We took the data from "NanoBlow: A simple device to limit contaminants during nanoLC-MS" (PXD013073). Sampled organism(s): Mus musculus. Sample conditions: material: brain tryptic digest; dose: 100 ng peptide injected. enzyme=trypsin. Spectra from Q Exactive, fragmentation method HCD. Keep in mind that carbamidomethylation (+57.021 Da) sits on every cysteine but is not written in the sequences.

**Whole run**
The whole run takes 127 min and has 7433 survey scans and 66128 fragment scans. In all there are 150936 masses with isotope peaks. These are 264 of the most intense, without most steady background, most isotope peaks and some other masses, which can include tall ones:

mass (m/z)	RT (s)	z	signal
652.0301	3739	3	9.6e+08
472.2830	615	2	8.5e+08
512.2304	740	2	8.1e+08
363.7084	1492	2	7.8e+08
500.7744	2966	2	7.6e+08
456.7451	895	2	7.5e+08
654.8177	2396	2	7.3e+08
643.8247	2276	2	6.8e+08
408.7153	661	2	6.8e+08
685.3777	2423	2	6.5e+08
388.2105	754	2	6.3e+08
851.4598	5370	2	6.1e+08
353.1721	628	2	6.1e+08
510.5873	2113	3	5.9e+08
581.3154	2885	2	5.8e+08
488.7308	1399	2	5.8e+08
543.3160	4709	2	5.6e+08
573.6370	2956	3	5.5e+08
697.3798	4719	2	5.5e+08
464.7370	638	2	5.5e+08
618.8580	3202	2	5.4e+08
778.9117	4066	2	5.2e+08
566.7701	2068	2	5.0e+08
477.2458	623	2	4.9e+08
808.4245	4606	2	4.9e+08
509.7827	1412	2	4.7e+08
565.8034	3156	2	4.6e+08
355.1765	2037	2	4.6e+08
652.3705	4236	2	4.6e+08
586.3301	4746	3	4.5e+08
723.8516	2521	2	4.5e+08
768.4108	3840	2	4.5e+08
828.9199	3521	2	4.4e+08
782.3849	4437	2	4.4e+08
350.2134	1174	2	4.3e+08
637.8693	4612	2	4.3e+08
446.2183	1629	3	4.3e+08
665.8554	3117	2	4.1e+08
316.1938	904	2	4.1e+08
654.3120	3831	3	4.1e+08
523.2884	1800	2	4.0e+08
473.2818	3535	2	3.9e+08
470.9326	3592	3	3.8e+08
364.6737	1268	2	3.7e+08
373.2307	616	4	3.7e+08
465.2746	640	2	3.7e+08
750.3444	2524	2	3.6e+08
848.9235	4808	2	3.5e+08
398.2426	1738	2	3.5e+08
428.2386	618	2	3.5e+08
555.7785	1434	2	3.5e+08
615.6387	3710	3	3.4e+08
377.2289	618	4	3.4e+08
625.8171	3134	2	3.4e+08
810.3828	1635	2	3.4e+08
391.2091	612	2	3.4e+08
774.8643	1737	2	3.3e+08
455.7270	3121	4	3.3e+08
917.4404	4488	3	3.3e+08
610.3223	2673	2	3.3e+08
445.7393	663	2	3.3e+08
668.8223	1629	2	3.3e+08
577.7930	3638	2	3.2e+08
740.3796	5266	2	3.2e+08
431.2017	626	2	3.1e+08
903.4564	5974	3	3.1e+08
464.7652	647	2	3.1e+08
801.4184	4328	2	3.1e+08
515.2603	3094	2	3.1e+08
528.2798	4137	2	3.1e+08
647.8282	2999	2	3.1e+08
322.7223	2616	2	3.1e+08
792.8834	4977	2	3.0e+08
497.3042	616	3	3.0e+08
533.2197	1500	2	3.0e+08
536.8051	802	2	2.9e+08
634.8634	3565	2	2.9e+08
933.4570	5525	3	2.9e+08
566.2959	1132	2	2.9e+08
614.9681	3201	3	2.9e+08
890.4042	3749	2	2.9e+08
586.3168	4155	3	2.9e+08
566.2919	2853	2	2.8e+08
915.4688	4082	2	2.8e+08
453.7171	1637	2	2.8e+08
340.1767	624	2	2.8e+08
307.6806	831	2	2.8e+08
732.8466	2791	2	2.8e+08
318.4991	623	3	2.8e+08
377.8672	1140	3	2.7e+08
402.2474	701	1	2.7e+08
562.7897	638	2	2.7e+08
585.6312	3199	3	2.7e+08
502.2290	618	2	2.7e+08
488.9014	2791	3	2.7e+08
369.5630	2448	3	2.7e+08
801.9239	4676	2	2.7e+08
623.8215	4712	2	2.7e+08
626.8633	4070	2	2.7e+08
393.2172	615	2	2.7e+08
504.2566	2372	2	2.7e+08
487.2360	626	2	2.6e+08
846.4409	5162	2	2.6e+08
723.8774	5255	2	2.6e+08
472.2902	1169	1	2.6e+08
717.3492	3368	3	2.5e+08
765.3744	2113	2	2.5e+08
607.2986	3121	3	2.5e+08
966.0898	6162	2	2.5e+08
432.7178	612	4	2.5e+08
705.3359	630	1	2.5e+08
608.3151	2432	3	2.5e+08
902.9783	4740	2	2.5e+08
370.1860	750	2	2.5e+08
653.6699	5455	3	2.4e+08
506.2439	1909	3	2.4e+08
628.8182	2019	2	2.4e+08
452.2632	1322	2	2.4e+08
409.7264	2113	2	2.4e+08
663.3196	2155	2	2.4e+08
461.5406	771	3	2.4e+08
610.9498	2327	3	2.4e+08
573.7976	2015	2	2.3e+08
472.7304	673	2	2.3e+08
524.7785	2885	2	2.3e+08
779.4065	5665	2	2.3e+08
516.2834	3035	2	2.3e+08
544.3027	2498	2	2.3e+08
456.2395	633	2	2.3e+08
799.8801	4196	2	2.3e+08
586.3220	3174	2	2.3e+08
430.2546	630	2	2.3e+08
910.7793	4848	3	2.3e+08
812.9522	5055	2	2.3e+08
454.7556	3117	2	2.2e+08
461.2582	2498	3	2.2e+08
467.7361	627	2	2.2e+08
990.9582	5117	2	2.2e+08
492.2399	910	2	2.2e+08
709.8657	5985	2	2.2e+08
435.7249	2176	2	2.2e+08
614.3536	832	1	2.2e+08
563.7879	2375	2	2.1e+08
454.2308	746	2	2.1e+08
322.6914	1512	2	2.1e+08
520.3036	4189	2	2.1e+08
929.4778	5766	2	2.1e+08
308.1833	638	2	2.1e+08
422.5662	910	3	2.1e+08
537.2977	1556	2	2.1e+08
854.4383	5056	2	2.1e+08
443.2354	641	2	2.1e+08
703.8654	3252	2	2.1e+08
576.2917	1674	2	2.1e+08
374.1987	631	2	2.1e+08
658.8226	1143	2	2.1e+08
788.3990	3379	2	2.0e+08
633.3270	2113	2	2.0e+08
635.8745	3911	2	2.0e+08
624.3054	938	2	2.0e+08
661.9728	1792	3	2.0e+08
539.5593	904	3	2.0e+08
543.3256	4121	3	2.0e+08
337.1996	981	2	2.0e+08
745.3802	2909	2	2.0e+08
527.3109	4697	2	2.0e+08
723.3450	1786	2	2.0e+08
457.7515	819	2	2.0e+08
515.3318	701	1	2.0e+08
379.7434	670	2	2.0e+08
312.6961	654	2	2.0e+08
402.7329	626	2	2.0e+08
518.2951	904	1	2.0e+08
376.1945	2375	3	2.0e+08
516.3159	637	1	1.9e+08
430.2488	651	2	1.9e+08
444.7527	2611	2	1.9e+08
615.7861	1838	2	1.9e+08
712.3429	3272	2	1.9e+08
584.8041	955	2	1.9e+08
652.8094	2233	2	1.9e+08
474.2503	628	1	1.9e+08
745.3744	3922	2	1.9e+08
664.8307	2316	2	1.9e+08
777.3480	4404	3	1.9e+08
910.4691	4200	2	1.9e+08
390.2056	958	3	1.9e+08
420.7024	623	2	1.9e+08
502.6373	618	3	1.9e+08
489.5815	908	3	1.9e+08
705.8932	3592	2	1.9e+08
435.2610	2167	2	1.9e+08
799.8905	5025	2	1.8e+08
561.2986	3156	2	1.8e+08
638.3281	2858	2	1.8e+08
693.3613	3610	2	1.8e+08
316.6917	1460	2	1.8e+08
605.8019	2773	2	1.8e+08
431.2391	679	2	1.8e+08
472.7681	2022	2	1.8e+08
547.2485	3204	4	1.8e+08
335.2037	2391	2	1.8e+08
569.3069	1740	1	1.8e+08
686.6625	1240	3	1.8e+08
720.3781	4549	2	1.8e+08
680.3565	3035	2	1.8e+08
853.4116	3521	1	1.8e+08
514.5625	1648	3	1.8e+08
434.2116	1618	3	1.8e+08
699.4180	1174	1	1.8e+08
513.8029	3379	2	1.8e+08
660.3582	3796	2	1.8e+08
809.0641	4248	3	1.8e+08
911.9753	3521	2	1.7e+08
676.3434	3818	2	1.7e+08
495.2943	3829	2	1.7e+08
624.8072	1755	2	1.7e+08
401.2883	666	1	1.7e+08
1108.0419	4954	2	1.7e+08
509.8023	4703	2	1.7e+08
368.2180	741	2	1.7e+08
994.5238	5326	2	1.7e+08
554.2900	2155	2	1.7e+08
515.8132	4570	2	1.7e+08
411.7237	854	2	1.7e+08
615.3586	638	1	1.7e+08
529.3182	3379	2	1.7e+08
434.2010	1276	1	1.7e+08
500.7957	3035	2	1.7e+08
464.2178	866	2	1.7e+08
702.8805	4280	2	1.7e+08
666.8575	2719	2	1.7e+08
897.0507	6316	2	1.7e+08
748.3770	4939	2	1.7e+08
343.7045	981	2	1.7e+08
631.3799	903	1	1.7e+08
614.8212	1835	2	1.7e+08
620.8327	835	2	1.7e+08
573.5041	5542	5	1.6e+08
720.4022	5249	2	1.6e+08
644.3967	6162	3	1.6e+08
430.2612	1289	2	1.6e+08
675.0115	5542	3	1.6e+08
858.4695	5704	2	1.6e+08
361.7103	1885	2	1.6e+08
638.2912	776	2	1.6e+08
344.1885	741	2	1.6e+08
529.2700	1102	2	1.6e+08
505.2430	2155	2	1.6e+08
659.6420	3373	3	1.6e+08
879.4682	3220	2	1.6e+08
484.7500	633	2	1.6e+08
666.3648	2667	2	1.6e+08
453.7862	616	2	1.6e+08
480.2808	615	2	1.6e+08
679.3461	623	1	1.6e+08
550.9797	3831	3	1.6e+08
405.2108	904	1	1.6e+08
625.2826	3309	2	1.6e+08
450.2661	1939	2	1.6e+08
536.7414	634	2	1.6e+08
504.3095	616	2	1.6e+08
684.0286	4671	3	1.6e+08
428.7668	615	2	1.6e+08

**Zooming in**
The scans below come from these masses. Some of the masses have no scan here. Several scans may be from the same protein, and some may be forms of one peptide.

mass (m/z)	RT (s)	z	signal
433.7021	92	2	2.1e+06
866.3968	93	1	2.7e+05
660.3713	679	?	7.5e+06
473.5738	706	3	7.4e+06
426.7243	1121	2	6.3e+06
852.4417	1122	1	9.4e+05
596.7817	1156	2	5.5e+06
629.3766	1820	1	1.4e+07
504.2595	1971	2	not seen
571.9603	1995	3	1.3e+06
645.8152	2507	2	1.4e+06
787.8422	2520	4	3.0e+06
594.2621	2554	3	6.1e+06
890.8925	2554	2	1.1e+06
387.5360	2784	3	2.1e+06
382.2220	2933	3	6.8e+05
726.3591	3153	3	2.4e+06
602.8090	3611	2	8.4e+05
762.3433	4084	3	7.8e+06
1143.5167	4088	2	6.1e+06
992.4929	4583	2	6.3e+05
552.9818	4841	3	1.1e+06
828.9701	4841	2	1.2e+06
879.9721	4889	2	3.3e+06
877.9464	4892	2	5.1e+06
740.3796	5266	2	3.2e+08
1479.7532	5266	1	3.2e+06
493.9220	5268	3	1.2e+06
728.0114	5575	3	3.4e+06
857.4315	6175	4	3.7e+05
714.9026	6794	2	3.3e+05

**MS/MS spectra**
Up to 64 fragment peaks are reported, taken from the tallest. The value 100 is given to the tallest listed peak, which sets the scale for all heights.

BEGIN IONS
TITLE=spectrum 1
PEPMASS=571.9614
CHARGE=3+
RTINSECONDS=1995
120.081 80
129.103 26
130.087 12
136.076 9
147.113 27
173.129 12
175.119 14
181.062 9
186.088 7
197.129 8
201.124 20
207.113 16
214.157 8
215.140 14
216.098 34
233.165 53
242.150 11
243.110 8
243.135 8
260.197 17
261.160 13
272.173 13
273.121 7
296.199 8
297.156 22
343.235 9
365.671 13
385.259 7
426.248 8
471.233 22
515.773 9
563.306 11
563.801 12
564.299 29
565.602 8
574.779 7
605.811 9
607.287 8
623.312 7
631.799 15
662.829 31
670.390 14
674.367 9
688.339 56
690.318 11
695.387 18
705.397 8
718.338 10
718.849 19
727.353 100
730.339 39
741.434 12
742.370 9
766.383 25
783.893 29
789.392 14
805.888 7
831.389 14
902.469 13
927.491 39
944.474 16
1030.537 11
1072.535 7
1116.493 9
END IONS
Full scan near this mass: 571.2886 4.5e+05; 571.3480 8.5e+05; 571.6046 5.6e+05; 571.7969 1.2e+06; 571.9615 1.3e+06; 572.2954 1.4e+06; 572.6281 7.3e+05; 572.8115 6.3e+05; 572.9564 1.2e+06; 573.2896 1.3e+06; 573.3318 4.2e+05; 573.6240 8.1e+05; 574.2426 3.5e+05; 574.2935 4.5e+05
Peak labels: y1 at 175.119 | y7 at 695.387 | y8 2+ at 426.248 | y11 2+ at 605.811 | y12 2+ at 662.829 | y13 2+ at 727.353 | y14 2+ at 783.893 | b2 at 261.160 | b10 2+ at 607.287 | y13-H2O 2+ at 718.338 | y13-NH3 2+ at 718.849 | a2 at 233.165 | imm F at 120.081
Rank 1: FLENCQARPPPAGTR
How sure: 99%
From: SH3 and multiple ankyrin repeat domains protein 1 (Shank1, D3YZU1)
Probably mixed in: IGAEVYHNLK [z=2] - y1 at 147.113 | b3 at 242.150 | y2 at 260.197 | y5 at 674.367 | y7 at 902.469 | y9 at 1030.537

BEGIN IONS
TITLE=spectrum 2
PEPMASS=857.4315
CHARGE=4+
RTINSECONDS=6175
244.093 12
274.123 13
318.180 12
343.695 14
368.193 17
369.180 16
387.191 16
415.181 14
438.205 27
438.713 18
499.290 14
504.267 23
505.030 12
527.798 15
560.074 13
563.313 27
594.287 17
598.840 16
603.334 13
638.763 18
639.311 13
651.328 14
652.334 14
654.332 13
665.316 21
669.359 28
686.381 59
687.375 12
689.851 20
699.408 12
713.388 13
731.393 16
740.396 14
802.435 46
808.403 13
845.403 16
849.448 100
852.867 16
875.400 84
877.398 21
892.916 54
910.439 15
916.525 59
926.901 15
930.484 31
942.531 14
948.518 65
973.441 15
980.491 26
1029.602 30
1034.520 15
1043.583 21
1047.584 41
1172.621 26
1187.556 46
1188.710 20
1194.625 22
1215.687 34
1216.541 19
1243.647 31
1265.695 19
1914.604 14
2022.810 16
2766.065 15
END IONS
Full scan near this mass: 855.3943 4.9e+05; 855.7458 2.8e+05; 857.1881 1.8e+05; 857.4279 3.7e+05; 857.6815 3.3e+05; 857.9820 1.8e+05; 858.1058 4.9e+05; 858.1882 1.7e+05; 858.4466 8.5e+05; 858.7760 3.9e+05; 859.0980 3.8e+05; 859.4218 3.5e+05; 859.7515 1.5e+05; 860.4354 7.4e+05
Peak labels: y8 at 875.400 | y8 2+ at 438.205 | y11 at 1187.556 | y11 2+ at 594.287 | y18 2+ at 892.916 | b6 at 499.290 | b5-H2O at 368.193
Rank 1: SVAGALAQTLAAAAASVSTPGPSSATPSQPPATCSSR isolated at M+1
How sure: 60%
From: TSC22 domain family protein 2 (Tsc22d2, E9Q7M2), if the peptide is right

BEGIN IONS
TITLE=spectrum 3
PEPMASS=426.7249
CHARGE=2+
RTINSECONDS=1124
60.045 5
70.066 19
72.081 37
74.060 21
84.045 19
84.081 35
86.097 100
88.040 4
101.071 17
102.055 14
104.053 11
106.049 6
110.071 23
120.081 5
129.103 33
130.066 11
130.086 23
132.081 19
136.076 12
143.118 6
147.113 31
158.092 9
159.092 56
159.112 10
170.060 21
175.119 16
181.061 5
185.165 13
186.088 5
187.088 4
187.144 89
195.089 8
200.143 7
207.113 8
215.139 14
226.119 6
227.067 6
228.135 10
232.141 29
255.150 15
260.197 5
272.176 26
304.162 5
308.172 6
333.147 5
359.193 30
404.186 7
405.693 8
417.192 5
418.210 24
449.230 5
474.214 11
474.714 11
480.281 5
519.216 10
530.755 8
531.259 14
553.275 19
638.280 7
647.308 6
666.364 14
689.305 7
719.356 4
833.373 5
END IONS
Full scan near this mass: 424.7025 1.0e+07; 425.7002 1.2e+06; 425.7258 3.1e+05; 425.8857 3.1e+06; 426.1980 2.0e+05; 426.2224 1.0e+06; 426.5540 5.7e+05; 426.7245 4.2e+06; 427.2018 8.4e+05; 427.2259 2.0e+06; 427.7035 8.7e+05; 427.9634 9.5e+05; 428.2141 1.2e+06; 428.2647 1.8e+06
Peak labels: y1 at 147.113 | y3 at 359.193 | y5 at 553.275 | y6 at 666.364 | y1-H2O at 129.103 | y1-NH3 at 130.086 | a2 at 272.176 | precursor-NH3 2+ at 418.210 | int LGH at 308.172 | imm P at 70.066 | imm K-NH3 at 84.081 | imm L/I at 86.097 | imm D at 88.040 | imm H at 110.071 | imm W at 159.092
Rank 1: WLGHPDK
How sure: 99%
From: Myelin proteolipid protein (Plp1, P60202)
Probably mixed in: TIINADKDGDGR [z=3] - y1 at 175.119 | b2 at 215.139 | y2 at 232.141 | y4 at 404.186 | y5 at 519.216 | y6 at 647.308 | y8 at 833.373

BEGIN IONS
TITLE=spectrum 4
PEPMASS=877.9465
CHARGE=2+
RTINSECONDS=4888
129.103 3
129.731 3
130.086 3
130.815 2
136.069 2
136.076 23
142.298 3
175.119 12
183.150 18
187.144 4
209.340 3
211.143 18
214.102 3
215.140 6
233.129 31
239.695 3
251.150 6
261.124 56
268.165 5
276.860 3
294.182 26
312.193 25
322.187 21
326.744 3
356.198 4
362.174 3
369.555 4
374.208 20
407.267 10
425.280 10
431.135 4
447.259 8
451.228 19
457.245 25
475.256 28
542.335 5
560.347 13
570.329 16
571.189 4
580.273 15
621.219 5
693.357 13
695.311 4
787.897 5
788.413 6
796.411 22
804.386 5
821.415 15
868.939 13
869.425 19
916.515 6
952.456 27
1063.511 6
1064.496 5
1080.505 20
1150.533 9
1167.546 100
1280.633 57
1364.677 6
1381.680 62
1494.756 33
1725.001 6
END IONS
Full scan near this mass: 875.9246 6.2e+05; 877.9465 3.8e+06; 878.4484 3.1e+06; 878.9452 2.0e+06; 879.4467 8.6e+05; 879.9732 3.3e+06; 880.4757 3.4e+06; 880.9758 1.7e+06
Peak labels: y1 at 175.119 | y2 at 322.187 | y3 at 451.228 | y4 at 580.273 | y5 at 693.357 | y6 at 821.415 | y7 at 952.456 | y8 at 1080.505 | y9 at 1167.546 | y10 at 1280.633 | y11 at 1381.680 | y12 at 1494.756 | y13 2+ at 796.411 | b2 at 261.124 | b3 at 374.208 | b4 at 475.256 | y6-NH3 at 804.386 | y13-NH3 2+ at 787.897 | b3-H2O at 356.198 | b4-H2O at 457.245 | b5-H2O at 570.329 | a2 at 233.129 | a4 at 447.259 | precursor-H2O 2+ at 868.939 | precursor-NH3 2+ at 869.425 | int PL-CO at 183.150 | int LT-CO at 187.144 | int PL at 211.143 | int LT at 215.140 | int PLT-H2O at 294.182 | int PLT at 312.193 | imm Y at 136.076
Rank 1: YPLTISQMQIEEFR
How sure: 99%
From: Carbonic anhydrase-related protein (Ca8, P28651)

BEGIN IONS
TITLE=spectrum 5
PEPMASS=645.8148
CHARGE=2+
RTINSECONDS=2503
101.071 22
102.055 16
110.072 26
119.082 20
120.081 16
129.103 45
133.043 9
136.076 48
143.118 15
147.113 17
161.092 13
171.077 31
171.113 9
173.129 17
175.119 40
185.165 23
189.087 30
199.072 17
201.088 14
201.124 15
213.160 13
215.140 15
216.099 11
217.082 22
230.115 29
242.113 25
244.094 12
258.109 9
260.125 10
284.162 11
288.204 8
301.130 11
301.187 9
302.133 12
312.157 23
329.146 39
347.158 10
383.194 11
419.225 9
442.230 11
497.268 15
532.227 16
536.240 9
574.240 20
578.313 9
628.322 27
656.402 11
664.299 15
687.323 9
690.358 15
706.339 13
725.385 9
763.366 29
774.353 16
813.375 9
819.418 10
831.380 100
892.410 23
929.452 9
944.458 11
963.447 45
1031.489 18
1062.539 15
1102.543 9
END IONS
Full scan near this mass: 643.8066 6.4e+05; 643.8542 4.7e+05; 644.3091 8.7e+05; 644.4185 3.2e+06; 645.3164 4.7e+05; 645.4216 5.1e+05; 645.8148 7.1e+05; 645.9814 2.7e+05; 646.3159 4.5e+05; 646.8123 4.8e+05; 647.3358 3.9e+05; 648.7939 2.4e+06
Peak labels: y1 at 175.119 | y5 at 574.240 | y6 at 687.323 | y7 at 774.353 | y8 at 831.380 | y9 at 944.458 | y10 at 1031.489 | y11 at 1102.543 | b2 at 189.087 | b3 at 260.125 | b4 at 347.158 | y8-H2O at 813.375 | b2-H2O at 171.077 | b3-H2O at 242.113 | b4-H2O at 329.146 | b5-H2O at 442.230 | a2 at 161.092 | imm C(cam) at 133.043
Rank 1: TSASIGSLCAD[-18.0106]AR
How sure: 85%
From: Myelin proteolipid protein (Plp1, P60202)

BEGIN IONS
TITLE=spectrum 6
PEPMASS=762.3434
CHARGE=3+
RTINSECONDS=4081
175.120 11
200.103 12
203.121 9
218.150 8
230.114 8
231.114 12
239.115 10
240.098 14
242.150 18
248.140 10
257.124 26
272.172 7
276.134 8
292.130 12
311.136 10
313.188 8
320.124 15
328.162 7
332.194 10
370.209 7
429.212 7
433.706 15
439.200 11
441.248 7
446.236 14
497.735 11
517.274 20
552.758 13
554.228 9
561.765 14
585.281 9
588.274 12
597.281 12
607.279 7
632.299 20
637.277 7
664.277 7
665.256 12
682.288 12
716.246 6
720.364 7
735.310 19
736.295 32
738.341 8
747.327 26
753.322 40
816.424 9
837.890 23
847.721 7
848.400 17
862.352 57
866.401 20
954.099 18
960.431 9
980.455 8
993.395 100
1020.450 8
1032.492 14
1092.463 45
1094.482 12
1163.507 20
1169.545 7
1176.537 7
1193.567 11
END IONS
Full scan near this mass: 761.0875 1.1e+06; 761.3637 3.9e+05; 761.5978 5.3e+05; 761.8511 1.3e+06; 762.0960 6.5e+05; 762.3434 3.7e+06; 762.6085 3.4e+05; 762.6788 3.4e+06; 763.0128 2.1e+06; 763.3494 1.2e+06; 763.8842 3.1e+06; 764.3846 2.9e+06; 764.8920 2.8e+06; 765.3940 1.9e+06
Peak labels: y2 at 218.150 | y3 at 332.194 | y4 at 446.236 | y5 at 517.274 | y6 at 632.299 | y7 at 747.327 | y8 at 862.352 | y9 at 993.395 | y10 at 1092.463 | y11 at 1163.507 | b2 at 276.134 | b3 at 439.200 | b4 at 554.228 | b5 at 682.288 | b6 at 753.322 | b7 at 866.401 | b10 at 1193.567 | y4-NH3 at 429.212 | y12-H2O 2+ at 637.277 | b5-H2O at 664.277 | b5-NH3 at 665.256 | b6-H2O at 735.310 | b6-NH3 at 736.295 | b7-H2O at 848.400 | b10-NH3 at 1176.537 | a2 at 248.140 | int QA at 200.103 | int VM-CO at 203.121 | int VM at 231.114 | int LQ at 242.150 | int QQ at 257.124 | int QAL at 313.188 | int QQA at 328.162 | int LQQ at 370.209 | int QALQ at 441.248
Rank 1: QFYDQALQQAVMDDDANNAK
How sure: 99%
From: CD81 antigen (Cd81, P35762)

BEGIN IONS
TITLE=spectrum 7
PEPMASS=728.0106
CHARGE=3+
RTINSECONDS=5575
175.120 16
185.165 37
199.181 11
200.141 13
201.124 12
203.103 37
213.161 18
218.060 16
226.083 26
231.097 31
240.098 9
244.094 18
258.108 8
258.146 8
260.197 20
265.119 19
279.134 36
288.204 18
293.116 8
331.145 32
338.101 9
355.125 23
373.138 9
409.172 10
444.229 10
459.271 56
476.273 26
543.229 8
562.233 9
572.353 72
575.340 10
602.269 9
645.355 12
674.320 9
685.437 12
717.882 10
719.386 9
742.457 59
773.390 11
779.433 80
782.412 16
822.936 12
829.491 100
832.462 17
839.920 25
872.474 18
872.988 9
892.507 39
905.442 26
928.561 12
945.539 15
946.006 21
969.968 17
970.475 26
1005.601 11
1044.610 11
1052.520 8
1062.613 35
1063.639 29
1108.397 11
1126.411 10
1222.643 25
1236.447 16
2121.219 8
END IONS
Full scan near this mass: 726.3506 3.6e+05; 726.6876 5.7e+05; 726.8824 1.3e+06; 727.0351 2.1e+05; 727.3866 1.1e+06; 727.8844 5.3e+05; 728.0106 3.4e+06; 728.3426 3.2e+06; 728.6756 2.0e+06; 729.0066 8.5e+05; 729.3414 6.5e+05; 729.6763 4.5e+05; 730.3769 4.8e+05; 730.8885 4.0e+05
Peak labels: y1 at 175.120 | y2 at 288.204 | y4 at 459.271 | y5 at 572.353 | y6 at 685.437 | y7 at 742.457 | y8 at 829.491 | y9 at 928.561 | y13 2+ at 717.882 | y14 2+ at 782.412 | y15 2+ at 839.920 | y16 2+ at 905.442 | y17 2+ at 969.968 | b2 at 244.094 | b3 at 373.138 | b9 at 1126.411 | b2-H2O at 226.083 | b3-H2O at 355.125 | b9-H2O at 1108.397 | b10-H2O at 1236.447 | int SGI at 258.146 | int LE[+21.9819] at 265.119 | y17 2+ M+1 at 970.475
Rank 1: ENEMDENLEQVSGIIGNLR with a sodium ion in place of a proton (+21.982 Da) (unlocalised)
How sure: 90%
From: Synaptosomal-associated protein 25 (Snap25, P60879)

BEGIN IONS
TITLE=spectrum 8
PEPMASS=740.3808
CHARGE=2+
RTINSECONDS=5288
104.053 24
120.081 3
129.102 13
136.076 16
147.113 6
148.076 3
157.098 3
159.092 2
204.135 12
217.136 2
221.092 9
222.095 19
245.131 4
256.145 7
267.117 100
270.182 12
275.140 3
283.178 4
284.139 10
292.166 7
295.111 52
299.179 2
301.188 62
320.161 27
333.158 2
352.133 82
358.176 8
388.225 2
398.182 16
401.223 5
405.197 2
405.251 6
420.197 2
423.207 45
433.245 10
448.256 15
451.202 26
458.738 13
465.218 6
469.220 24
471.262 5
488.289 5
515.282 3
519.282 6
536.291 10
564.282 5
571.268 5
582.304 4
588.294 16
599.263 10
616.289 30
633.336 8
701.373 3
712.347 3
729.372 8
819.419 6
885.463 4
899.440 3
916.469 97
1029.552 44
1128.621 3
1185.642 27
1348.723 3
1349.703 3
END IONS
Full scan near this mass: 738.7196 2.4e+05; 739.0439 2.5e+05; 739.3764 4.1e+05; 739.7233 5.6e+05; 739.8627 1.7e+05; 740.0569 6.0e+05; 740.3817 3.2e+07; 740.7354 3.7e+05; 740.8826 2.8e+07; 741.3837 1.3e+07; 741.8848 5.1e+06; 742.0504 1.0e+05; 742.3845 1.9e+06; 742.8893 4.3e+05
Peak labels: y1 at 147.113 | y2 at 204.135 | y3 at 301.188 | y4 at 448.256 | y6 at 633.336 | y7 at 819.419 | y8 at 916.469 | y8 2+ at 458.738 | y9 at 1029.552 | y9 2+ at 515.282 | y10 at 1128.621 | y11 at 1185.642 | b2 at 295.111 | b3 at 352.133 | b4 at 451.202 | b5 at 564.282 | y1-H2O at 129.102 | y3-H2O at 283.178 | y8-NH3 at 899.440 | a2 at 267.117 | a4 at 423.207 | a5 at 536.291 | int GV at 157.098 | int YG at 221.092 | int FP at 245.131 | int PW-CO at 256.145 | int GVL at 270.182 | int PW at 284.139 | int YGV at 320.161 | int NAF at 333.158 | int PWN at 398.182 | int YGVL at 433.245 | int PWNA at 469.220 | int PWNAF at 616.289 | imm M at 104.053 | imm F at 120.081 | imm Y at 136.076 | imm W at 159.092
Rank 1: MYGVLPWNAFPGK
How sure: 99%
From: Myelin proteolipid protein (Plp1, P60202)

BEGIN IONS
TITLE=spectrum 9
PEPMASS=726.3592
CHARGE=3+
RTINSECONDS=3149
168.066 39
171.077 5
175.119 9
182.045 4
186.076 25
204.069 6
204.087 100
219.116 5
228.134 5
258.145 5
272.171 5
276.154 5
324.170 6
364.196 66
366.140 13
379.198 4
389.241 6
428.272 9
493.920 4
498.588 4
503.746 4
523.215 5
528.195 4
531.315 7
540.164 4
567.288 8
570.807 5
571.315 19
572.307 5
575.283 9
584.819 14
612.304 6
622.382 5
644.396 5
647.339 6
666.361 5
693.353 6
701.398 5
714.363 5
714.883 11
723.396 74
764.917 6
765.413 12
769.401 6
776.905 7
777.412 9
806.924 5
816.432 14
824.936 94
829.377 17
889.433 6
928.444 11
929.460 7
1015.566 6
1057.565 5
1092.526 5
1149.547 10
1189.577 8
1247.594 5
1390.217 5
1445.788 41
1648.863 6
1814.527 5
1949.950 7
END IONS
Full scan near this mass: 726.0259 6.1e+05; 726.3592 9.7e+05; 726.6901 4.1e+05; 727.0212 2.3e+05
Peak labels: y2 at 276.154 | y3 at 389.241 | y5 at 531.315 | y6 at 644.396 | y9 at 1015.566 | y12 2+ at 666.361 | b10 at 1057.565 | y2-H2O at 258.145 | HexNAc-2H2O at 168.066 | HexNAc-H2O at 186.076 | HexNAc at 204.087 | HexHexNAc at 366.140 | Hex2HexNAc at 528.195 | Y0 2+ at 723.396 | Y1 2+ at 824.936 | Y0 at 1445.788 | Y1 at 1648.863
Rank 1: N[+730.2644]STKEEILAALEK isolated at M+1
How sure: 90%
From: Prosaposin (Psap, Q61207)

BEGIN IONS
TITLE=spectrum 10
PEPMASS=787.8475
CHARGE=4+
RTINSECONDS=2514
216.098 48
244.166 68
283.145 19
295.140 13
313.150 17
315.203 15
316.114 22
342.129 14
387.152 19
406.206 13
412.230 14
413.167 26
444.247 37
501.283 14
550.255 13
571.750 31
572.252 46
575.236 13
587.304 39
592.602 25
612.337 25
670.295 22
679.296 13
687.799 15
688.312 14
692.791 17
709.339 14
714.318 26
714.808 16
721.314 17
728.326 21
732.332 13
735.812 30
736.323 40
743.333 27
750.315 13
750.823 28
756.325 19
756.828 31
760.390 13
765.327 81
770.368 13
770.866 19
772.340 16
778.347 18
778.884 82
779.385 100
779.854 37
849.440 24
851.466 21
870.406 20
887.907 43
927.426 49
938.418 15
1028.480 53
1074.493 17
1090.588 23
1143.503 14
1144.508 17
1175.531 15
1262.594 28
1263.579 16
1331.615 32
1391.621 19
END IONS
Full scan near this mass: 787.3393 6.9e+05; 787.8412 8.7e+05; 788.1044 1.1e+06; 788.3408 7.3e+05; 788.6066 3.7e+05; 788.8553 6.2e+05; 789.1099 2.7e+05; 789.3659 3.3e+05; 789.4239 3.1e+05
Peak labels: y3 at 412.230 | y8 at 870.406 | y9 at 927.426 | y10 at 1028.480 | y11 at 1175.531 | y12 at 1262.594 | y13 at 1391.621 | y17 2+ at 887.907 | y18 2+ at 938.418 | y21 3+ at 732.332 | b2 at 216.098 | b11 2+ at 571.750 | b13 2+ at 687.799 | b14 2+ at 736.323 | b15 2+ at 779.854 | y6-NH3 at 709.339 | b13-NH3 2+ at 679.296 | int PSQ-H2O at 295.140 | int PSQ at 313.150
Rank 1: TNSDSALHQSTMTPSQAESFTGGSQDAHQK
How sure: 90%
From: CREB-regulated transcription coactivator 1 (Crtc1, Q68ED7)

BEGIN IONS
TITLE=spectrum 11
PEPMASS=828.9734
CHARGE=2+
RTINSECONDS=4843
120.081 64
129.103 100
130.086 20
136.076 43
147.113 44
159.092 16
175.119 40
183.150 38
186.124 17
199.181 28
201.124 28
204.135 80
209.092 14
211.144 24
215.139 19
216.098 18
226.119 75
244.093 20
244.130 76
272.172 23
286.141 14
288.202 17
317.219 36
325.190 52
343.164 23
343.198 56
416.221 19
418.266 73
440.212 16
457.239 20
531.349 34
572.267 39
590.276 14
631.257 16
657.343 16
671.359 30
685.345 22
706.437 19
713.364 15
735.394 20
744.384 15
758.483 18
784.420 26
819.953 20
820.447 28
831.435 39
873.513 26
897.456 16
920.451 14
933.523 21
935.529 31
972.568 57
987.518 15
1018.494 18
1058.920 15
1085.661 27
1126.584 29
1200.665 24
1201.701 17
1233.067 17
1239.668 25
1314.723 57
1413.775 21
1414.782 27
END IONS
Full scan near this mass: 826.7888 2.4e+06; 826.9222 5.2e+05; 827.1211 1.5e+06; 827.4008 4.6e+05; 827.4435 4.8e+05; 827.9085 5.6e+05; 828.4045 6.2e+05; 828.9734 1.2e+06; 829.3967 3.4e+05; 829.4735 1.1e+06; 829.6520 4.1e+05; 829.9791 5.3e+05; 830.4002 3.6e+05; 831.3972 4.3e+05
Peak labels: y1 at 147.113 | y2 at 204.135 | y3 at 317.219 | y4 at 418.266 | y5 at 531.349 | y7 at 758.483 | y8 at 873.513 | y9 at 972.568 | y10 at 1085.661 | y11 at 1200.665 | y12 at 1314.723 | y13 at 1413.775 | b2 at 244.130 | b3 at 343.198 | b4 at 457.239 | b5 at 572.267 | b6 at 685.345 | b7 at 784.420 | b10 at 1126.584 | b11 at 1239.668 | y1-H2O at 129.103 | y1-NH3 at 130.086 | y2-H2O at 186.124 | b2-H2O at 226.119 | b3-H2O at 325.190 | b4-NH3 at 440.212 | precursor-H2O 2+ at 819.953 | precursor-NH3 2+ at 820.447 | int IT at 215.139 | int DQ-CO at 216.098 | int DQ at 244.093 | int NDI at 343.164 | y13 M+1 at 1414.782
Rank 1: DKVNDIVDQVITIGK
How sure: 99%
From: Glutamate receptor 2 (Gria2, P23819)

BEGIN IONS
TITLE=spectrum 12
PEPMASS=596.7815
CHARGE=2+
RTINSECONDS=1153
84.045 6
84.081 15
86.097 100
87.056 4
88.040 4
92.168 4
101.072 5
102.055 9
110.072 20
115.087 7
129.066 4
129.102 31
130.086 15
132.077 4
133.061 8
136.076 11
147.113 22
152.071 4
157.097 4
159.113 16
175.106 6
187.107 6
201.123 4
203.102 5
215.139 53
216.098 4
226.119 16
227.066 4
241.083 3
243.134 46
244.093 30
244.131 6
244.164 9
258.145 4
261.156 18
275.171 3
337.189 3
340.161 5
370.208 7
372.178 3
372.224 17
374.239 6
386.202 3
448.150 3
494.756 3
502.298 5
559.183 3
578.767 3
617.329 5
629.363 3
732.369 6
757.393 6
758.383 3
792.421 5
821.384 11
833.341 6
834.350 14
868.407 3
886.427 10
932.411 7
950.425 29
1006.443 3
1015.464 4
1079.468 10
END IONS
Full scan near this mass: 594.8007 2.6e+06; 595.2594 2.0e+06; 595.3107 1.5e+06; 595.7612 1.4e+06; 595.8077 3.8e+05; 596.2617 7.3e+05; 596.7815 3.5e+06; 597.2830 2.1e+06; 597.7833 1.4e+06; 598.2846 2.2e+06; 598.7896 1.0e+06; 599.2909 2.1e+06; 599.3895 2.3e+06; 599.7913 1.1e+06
Peak labels: y1 at 147.113 | y2 at 261.156 | y3 at 374.239 | y4 at 502.298 | y5 at 617.329 | y7 at 821.384 | y8 at 950.425 | y9 at 1079.468 | b2 at 243.134 | b3 at 372.178 | b8 at 932.411 | y1-H2O at 129.102 | y1-NH3 at 130.086 | y2-NH3 at 244.131 | y8-CH4SO at 886.427 | y9-CH4SO at 1015.464 | b8-CH4SO at 868.407 | a2 at 215.139 | int DQ-CO at 216.098 | int DQ at 244.093 | int GM[+15.9949]DQ at 448.150 | imm E-H2O at 84.045 | imm K-NH3 at 84.081 | imm L/I at 86.097 | imm N at 87.056 | imm D at 88.040 | imm Q at 101.072 | imm E at 102.055
Rank 1: IEEGM[+15.9949]DQINK
How sure: 99%
From: Synaptosomal-associated protein 25 (Snap25, P60879) (or a close relative)

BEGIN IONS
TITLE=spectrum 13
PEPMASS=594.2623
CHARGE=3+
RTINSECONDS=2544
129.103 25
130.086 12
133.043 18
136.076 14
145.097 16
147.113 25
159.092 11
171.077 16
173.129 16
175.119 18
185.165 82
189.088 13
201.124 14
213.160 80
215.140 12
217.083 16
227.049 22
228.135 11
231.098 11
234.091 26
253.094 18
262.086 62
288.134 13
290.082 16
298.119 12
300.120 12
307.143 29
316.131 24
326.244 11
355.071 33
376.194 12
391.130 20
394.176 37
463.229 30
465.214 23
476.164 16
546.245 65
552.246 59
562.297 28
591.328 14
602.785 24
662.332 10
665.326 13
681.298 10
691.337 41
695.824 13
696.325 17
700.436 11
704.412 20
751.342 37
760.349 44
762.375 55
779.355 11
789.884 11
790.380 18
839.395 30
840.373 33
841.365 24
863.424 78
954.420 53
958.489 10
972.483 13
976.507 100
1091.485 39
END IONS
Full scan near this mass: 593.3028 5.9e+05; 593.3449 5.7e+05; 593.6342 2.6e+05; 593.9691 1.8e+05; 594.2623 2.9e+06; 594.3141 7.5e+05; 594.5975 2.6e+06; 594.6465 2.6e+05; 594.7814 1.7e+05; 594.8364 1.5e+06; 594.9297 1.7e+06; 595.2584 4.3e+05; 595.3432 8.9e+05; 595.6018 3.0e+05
Peak labels: y1 at 147.113 | y2 at 307.143 | y3 at 394.176 | y4 at 465.214 | y5 at 552.246 | y6 at 665.326 | y8 at 839.395 | y9 at 954.420 | y10 at 1091.485 | y10 2+ at 546.245 | y11 2+ at 602.785 | y12 2+ at 695.824 | y13 2+ at 760.349 | y14 2+ at 840.373 | b2 at 262.086 | b3 at 391.130 | y1-H2O at 129.103 | y1-NH3 at 130.086 | y13-H2O 2+ at 751.342 | a2 at 234.091 | int CEW at 476.164 | imm C(cam) at 133.043 | imm W at 159.092 | y12 2+ M+1 at 696.325
Rank 1: TCEWIHDSSLSASCK
How sure: 99%
From: Prosaposin (Psap, Q61207)

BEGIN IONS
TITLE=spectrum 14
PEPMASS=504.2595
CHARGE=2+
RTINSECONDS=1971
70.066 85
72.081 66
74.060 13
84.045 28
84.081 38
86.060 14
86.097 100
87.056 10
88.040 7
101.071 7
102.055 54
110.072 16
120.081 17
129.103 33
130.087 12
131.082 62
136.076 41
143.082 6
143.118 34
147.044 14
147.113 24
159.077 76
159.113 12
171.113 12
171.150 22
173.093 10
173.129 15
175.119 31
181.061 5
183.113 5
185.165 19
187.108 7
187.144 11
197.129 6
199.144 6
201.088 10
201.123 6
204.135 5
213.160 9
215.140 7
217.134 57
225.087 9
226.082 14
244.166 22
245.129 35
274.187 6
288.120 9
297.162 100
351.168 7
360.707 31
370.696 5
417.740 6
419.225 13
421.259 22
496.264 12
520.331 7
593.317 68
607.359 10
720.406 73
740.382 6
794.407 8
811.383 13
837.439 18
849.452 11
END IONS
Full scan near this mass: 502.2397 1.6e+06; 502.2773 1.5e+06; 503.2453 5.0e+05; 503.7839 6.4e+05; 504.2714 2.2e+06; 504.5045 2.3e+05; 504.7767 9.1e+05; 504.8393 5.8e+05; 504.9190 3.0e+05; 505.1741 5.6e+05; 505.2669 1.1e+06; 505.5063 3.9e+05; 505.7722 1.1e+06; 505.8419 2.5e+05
Peak labels: y1 at 175.119 | y2 at 274.187 | y3 at 421.259 | y4 at 520.331 | y5 at 607.359 | y6 at 720.406 | y6 2+ at 360.707 | y7 at 849.452 | b2 at 159.077 | b3 at 288.120 | a2 at 131.082 | imm P at 70.066 | imm V at 72.081 | imm E-H2O at 84.045 | imm E at 102.055 | imm F at 120.081
Rank 1: SAEP[+15.9949]SVFVR
How sure: 90%
From: Glutamate receptor 2 (Gria2, P23819) (or a close relative)

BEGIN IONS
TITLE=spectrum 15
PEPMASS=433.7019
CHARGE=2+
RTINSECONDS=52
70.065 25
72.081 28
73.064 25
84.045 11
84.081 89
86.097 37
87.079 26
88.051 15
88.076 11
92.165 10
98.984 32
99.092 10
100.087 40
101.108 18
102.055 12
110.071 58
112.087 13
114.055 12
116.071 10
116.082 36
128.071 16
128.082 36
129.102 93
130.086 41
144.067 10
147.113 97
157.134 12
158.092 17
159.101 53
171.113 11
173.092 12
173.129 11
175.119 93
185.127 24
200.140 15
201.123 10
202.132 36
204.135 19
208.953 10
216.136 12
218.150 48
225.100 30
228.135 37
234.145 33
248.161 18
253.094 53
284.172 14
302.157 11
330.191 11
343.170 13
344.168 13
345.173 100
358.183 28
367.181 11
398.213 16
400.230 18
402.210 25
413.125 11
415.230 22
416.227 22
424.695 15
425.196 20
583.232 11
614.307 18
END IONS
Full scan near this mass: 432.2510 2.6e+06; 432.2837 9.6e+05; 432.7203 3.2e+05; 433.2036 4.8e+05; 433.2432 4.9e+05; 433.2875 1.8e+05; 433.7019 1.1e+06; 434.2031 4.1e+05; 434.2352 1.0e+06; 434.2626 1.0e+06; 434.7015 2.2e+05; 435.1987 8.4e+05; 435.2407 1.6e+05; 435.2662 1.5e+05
Peak labels: y1 at 147.113 | y2 at 284.172 | y5 at 614.307 | b2 at 253.094 | b3 at 413.125 | b5 at 583.232 | y1-H2O at 129.102 | y1-NH3 at 130.086 | a2 at 225.100 | precursor-H2O 2+ at 424.695 | imm V at 72.081 | imm K-NH3 at 84.081 | imm K at 101.108 | imm H at 110.071
Rank 1: DHCVAHK
How sure: 90%
From: Cytochrome b-c1 complex subunit 6, mitochondrial (Uqcrh, P99028)

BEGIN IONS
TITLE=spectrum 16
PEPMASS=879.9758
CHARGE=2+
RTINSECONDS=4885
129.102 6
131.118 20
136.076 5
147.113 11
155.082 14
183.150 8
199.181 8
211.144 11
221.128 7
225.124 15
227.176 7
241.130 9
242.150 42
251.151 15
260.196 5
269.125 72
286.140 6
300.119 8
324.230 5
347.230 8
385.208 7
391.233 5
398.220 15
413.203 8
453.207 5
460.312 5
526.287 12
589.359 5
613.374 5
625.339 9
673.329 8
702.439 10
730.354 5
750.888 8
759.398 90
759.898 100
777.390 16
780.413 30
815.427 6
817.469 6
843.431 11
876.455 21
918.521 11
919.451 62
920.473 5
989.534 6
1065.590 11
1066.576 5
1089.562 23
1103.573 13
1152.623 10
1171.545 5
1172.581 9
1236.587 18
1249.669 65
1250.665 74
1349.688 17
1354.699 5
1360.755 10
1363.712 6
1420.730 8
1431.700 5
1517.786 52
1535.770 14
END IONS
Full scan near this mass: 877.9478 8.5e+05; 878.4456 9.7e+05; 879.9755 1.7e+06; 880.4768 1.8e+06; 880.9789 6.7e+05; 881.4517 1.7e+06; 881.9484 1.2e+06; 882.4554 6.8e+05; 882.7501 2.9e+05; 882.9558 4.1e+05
Peak labels: y1 at 147.113 | y2 at 260.196 | y3 at 347.230 | y4 at 460.312 | y5 at 589.359 | y6 at 702.439 | y7 at 817.469 | y8 at 918.521 | y9 at 1065.590 | y10 at 1152.623 | y11 at 1249.669 | y11 2+ at 625.339 | y12 at 1363.712 | y13 at 1420.730 | y14 at 1517.786 | y14 2+ at 759.398 | b2 at 242.150 | y1-H2O at 129.102 | y14-NH3 2+ at 750.888 | b2-NH3 at 225.124 | int PGN at 269.125 | int PGNPS at 453.207 | y14 2+ M+1 at 759.898 | y11 M+1 at 1250.665
Rank 1: IQPGNPSFTDLELSLK
How sure: 99%
From: AP complex subunit beta (Ap1b1, Q8CC13)

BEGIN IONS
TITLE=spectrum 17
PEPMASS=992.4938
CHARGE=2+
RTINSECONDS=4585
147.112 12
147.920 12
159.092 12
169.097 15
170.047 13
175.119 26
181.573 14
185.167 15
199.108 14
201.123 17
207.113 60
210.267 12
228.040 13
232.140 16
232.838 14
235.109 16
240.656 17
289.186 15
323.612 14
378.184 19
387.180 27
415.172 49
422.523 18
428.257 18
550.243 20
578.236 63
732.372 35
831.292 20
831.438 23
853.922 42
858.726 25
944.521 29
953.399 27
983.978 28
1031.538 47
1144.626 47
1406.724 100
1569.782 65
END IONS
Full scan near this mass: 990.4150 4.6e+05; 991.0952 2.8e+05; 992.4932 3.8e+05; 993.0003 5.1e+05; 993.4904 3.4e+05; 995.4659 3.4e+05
Peak labels: y1 at 175.119 | y6 at 732.372 | y7 at 831.438 | y8 at 944.521 | y9 at 1031.538 | y10 at 1144.626 | y12 at 1406.724 | y13 at 1569.782 | y14 2+ at 853.922 | b4 at 415.172 | b5 at 578.236 | b8 at 953.399 | a4 at 387.180 | a5 at 550.243 | precursor-NH3 2+ at 983.978 | int LS at 201.123
Rank 1: GYGHYFDLSLVNSNLER
How sure: 99%
From: MAGUK p55 subfamily member 2 (Mpp2, Q9WV34)

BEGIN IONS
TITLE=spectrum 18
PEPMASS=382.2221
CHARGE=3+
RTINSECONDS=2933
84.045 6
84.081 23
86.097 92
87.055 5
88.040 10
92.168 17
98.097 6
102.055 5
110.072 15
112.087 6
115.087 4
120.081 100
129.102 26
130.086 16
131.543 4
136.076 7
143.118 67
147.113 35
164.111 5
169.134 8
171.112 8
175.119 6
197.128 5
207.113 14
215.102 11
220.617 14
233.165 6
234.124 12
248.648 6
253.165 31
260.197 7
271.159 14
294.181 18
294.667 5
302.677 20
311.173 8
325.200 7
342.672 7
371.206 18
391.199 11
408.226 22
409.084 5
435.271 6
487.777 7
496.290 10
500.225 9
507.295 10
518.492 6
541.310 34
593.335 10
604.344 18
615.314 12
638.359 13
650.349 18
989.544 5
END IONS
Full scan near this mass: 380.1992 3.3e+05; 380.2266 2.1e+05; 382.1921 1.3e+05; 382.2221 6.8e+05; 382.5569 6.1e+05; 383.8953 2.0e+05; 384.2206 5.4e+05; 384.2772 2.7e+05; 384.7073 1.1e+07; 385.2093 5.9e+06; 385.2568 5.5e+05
Peak labels: y1 at 147.113 | y3 2+ at 207.113 | y4 at 541.310 | y4 2+ at 271.159 | b5 at 604.344 | b5 2+ at 302.677 | y1-H2O at 129.102 | y1-NH3 at 130.086 | imm E-H2O at 84.045 | imm K-NH3 at 84.081 | imm L/I at 86.097 | imm N at 87.055 | imm E at 102.055 | imm H at 110.072 | imm F at 120.081
Rank 1: TNFLKKHEK
How sure: 80%
From: Origin recognition complex subunit 5 (Orc5, Q9WUV0), if the peptide is right

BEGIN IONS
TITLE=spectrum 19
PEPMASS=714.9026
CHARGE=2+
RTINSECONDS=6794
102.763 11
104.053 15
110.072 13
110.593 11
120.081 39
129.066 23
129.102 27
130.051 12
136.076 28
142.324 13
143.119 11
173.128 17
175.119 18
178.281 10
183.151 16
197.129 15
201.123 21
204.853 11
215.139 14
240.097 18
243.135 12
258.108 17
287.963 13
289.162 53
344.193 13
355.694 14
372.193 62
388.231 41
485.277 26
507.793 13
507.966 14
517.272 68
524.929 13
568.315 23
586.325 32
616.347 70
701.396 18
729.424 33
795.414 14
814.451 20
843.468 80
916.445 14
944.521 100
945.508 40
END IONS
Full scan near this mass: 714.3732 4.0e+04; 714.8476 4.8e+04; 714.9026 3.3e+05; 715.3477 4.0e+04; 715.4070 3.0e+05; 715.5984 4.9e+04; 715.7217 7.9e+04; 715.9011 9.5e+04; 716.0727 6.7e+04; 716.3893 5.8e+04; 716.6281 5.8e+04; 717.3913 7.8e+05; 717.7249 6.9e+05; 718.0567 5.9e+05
Peak labels: y1 at 175.119 | y3 at 289.162 | y4 at 388.231 | y5 at 517.272 | y6 at 616.347 | y7 at 729.424 | y8 at 843.468 | y9 at 944.521 | b3 at 372.193 | b4 at 485.277 | b5 at 586.325 | b5-H2O at 568.315 | a3 at 344.193 | int LT-H2O at 197.129 | int LT at 215.139 | imm F at 120.081
Rank 1: [-17.0265]-QFLLTNLVEVGGR
How sure: 99%
From: sn-1-specific diacylglycerol lipase ABHD11 (Abhd11, Q8K4F5)

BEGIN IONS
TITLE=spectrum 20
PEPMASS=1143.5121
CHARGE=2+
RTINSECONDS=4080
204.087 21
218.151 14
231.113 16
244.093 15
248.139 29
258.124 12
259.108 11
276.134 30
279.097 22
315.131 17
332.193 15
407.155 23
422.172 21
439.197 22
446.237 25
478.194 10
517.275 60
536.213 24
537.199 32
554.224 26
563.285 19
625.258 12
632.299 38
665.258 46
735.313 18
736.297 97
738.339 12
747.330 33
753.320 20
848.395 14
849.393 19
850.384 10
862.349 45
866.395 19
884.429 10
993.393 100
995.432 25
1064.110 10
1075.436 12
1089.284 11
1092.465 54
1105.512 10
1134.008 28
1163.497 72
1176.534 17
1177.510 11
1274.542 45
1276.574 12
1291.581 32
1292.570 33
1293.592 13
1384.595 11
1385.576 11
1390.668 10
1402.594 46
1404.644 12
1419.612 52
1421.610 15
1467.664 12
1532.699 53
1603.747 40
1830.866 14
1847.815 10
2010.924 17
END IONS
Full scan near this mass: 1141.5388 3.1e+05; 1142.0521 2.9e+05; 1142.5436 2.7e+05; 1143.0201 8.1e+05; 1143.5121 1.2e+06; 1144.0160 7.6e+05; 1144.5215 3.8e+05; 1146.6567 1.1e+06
Peak labels: y2 at 218.151 | y3 at 332.193 | y4 at 446.237 | y5 at 517.275 | y6 at 632.299 | y7 at 747.330 | y8 at 862.349 | y9 at 993.393 | y10 at 1092.465 | y11 at 1163.497 | y13 at 1419.612 | y14 at 1532.699 | y15 at 1603.747 | b2 at 276.134 | b3 at 439.197 | b4 at 554.224 | b6 at 753.320 | b7 at 866.395 | y10-NH3 at 1075.436 | y12-NH3 at 1274.542 | y13-NH3 at 1402.594 | b2-H2O at 258.124 | b2-NH3 at 259.108 | b3-NH3 at 422.172 | b4-H2O at 536.213 | b4-NH3 at 537.199 | b5-NH3 at 665.258 | b6-H2O at 735.313 | b6-NH3 at 736.297 | b7-H2O at 848.395 | b10-NH3 at 1176.534 | a2 at 248.139 | precursor-H2O 2+ at 1134.008 | int DQ at 244.093 | int YD at 279.097 | int DQA at 315.131 | int YDQ at 407.155 | int YDQA at 478.194 | b7-H2O M+1 at 849.393
Rank 1: QFYDQALQQAVMDDDANNAK isolated at M+1
How sure: 90%
From: CD81 antigen (Cd81, P35762)

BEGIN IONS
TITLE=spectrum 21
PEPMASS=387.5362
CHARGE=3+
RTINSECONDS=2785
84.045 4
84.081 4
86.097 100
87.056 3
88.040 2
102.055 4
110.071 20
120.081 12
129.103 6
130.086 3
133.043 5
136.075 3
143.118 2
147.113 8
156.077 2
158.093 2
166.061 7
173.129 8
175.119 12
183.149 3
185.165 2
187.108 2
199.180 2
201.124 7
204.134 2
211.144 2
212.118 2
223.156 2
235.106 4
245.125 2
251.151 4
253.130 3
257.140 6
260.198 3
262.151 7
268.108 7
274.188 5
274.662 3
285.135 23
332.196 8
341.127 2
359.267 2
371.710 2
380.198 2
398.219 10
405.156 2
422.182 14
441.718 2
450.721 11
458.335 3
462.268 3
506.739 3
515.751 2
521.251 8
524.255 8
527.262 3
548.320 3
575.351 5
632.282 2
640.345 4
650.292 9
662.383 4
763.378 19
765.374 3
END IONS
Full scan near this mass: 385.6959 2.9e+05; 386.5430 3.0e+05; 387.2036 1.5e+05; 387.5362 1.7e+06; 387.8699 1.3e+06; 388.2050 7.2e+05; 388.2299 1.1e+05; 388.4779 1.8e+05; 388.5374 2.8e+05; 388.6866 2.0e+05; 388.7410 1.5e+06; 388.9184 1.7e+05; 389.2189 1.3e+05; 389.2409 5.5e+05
Peak labels: y1 at 175.119 | y2 at 262.151 | y3 at 422.182 | y4 at 521.251 | y5 at 650.292 | y6 at 763.378 | y7 2+ at 450.721 | y8 2+ at 524.255 | b3 at 398.219 | b5 at 640.345 | y1-NH3 at 158.093 | y2-NH3 at 245.125 | y3-NH3 at 405.156 | y5-H2O at 632.282 | y7-H2O 2+ at 441.718 | int HL-CO at 223.156 | int HL at 251.151 | int FH-CO at 257.140 | int FH at 285.135 | int FHLE at 527.262 | imm E-H2O at 84.045 | imm L/I at 86.097 | imm E at 102.055 | imm H at 110.071 | imm F at 120.081 | imm C(cam) at 133.043
Rank 1: IFHLEVCSR
How sure: 99%
From: Signal transducing adapter molecule 1 (Stam, P70297) (or a close relative)

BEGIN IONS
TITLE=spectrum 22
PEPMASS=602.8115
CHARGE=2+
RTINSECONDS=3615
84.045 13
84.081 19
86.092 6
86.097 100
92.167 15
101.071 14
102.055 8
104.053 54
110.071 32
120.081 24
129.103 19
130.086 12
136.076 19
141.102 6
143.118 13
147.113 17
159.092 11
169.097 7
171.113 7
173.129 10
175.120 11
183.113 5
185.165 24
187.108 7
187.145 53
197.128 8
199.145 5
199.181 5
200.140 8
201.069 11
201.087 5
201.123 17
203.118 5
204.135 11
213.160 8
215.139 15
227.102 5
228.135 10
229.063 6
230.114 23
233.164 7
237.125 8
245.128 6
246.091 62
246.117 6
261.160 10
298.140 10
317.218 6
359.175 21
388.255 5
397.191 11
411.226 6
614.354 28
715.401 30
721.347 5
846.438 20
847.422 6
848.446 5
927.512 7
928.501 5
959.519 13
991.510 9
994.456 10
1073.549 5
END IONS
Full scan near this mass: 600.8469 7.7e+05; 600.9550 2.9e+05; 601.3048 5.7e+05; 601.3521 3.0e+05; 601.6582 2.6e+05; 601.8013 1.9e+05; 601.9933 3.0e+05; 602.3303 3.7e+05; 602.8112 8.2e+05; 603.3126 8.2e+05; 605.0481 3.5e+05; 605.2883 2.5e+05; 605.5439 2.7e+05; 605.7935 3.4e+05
Peak labels: y1 at 147.113 | y2 at 204.135 | y3 at 317.218 | y4 at 388.255 | y6 at 614.354 | y7 at 715.401 | y8 at 846.438 | y9 at 959.519 | b2 at 246.091 | b3 at 359.175 | y1-H2O at 129.103 | y1-NH3 at 130.086 | y2-NH3 at 187.108 | b2-NH3 at 229.063 | int LG-CO at 143.118 | int LG at 171.113 | int NL-CO at 200.140 | int EA at 201.087 | int PE at 227.102 | int NL at 228.135 | int PEA at 298.140 | int PEAL at 411.226 | imm E-H2O at 84.045 | imm K-NH3 at 84.081 | imm L/I at 86.097 | imm E at 102.055 | imm M at 104.053
Rank 1: MNLMTPEALGK
How sure: 99%
From: Exocyst complex component 8 (Exoc8, Q6PGF7)

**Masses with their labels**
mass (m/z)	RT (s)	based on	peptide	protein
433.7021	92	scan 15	DHCVAHK	Uqcrh
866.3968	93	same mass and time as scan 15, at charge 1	DHCVAHK	Uqcrh
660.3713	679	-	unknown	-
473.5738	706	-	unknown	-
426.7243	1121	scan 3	WLGHPDK	Plp1
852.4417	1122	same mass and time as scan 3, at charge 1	WLGHPDK	Plp1
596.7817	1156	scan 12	IEEGM[+15.9949]DQINK	Snap25 (or a close relative)
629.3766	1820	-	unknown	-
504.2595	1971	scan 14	SAEP[+15.9949]SVFVR	Gria2 (or a close relative)
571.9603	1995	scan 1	FLENCQARPPPAGTR	Shank1
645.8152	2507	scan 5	TSASIGSLCAD[-18.0106]AR	Plp1
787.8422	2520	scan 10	TNSDSALHQSTMTPSQAESFTGGSQDAHQK	Crtc1
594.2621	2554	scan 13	TCEWIHDSSLSASCK	Psap
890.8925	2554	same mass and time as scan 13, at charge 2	TCEWIHDSSLSASCK	Psap
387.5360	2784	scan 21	IFHLEVCSR	Stam (or a close relative)
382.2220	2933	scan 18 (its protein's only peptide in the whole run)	TNFLKKHEK (uncertain)	Orc5, if the peptide is right (rests on one peptide)
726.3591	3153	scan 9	N[+730.2644]STKEEILAALEK isolated at M+1	Psap
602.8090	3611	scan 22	MNLMTPEALGK	Exoc8
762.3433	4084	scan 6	QFYDQALQQAVMDDDANNAK	Cd81
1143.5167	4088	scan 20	QFYDQALQQAVMDDDANNAK isolated at M+1	Cd81
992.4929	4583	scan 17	GYGHYFDLSLVNSNLER	Mpp2
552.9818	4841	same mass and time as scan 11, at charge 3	DKVNDIVDQVITIGK	Gria2
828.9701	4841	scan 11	DKVNDIVDQVITIGK	Gria2
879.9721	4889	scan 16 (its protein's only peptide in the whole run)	IQPGNPSFTDLELSLK	Ap1b1 (rests on one peptide)
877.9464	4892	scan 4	YPLTISQMQIEEFR	Ca8
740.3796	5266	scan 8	MYGVLPWNAFPGK	Plp1
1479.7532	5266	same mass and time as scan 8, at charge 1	MYGVLPWNAFPGK	Plp1
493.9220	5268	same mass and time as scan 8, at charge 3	MYGVLPWNAFPGK	Plp1
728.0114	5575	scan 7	ENEMDENLEQVSGIIGNLR with a sodium ion in place of a proton (+21.982 Da) (unlocalised)	Snap25
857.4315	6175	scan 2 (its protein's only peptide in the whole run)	SVAGALAQTLAAAAASVSTPGPSSATPSQPPATCSSR isolated at M+1 (uncertain)	Tsc22d2, if the peptide is right (rests on one peptide)
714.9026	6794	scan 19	[-17.0265]-QFLLTNLVEVGGR	Abhd11

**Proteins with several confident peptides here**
- Scans 3, 5 and 8: 3 peptides of Myelin proteolipid protein (Plp1, P60202). These scans cover residues 145-151 and 193-218 of its 277 residues.
- Scans 7 and 12: 2 peptides of Synaptosomal-associated protein 25 (Snap25, P60879). These scans cover residues 60-69 and 143-161 of its 206 residues. 1 of the peptides could also come from a close relative.
- Scans 9 and 13: 2 peptides of Prosaposin (Psap, Q61207). These scans cover residues 93-107 and 459-471 of its 557 residues.
- Scans 11 and 14: 2 peptides of Glutamate receptor 2 (Gria2, P23819). These scans cover residues 214-228 and 697-705 of its 883 residues. 1 of the peptides could also come from a close relative.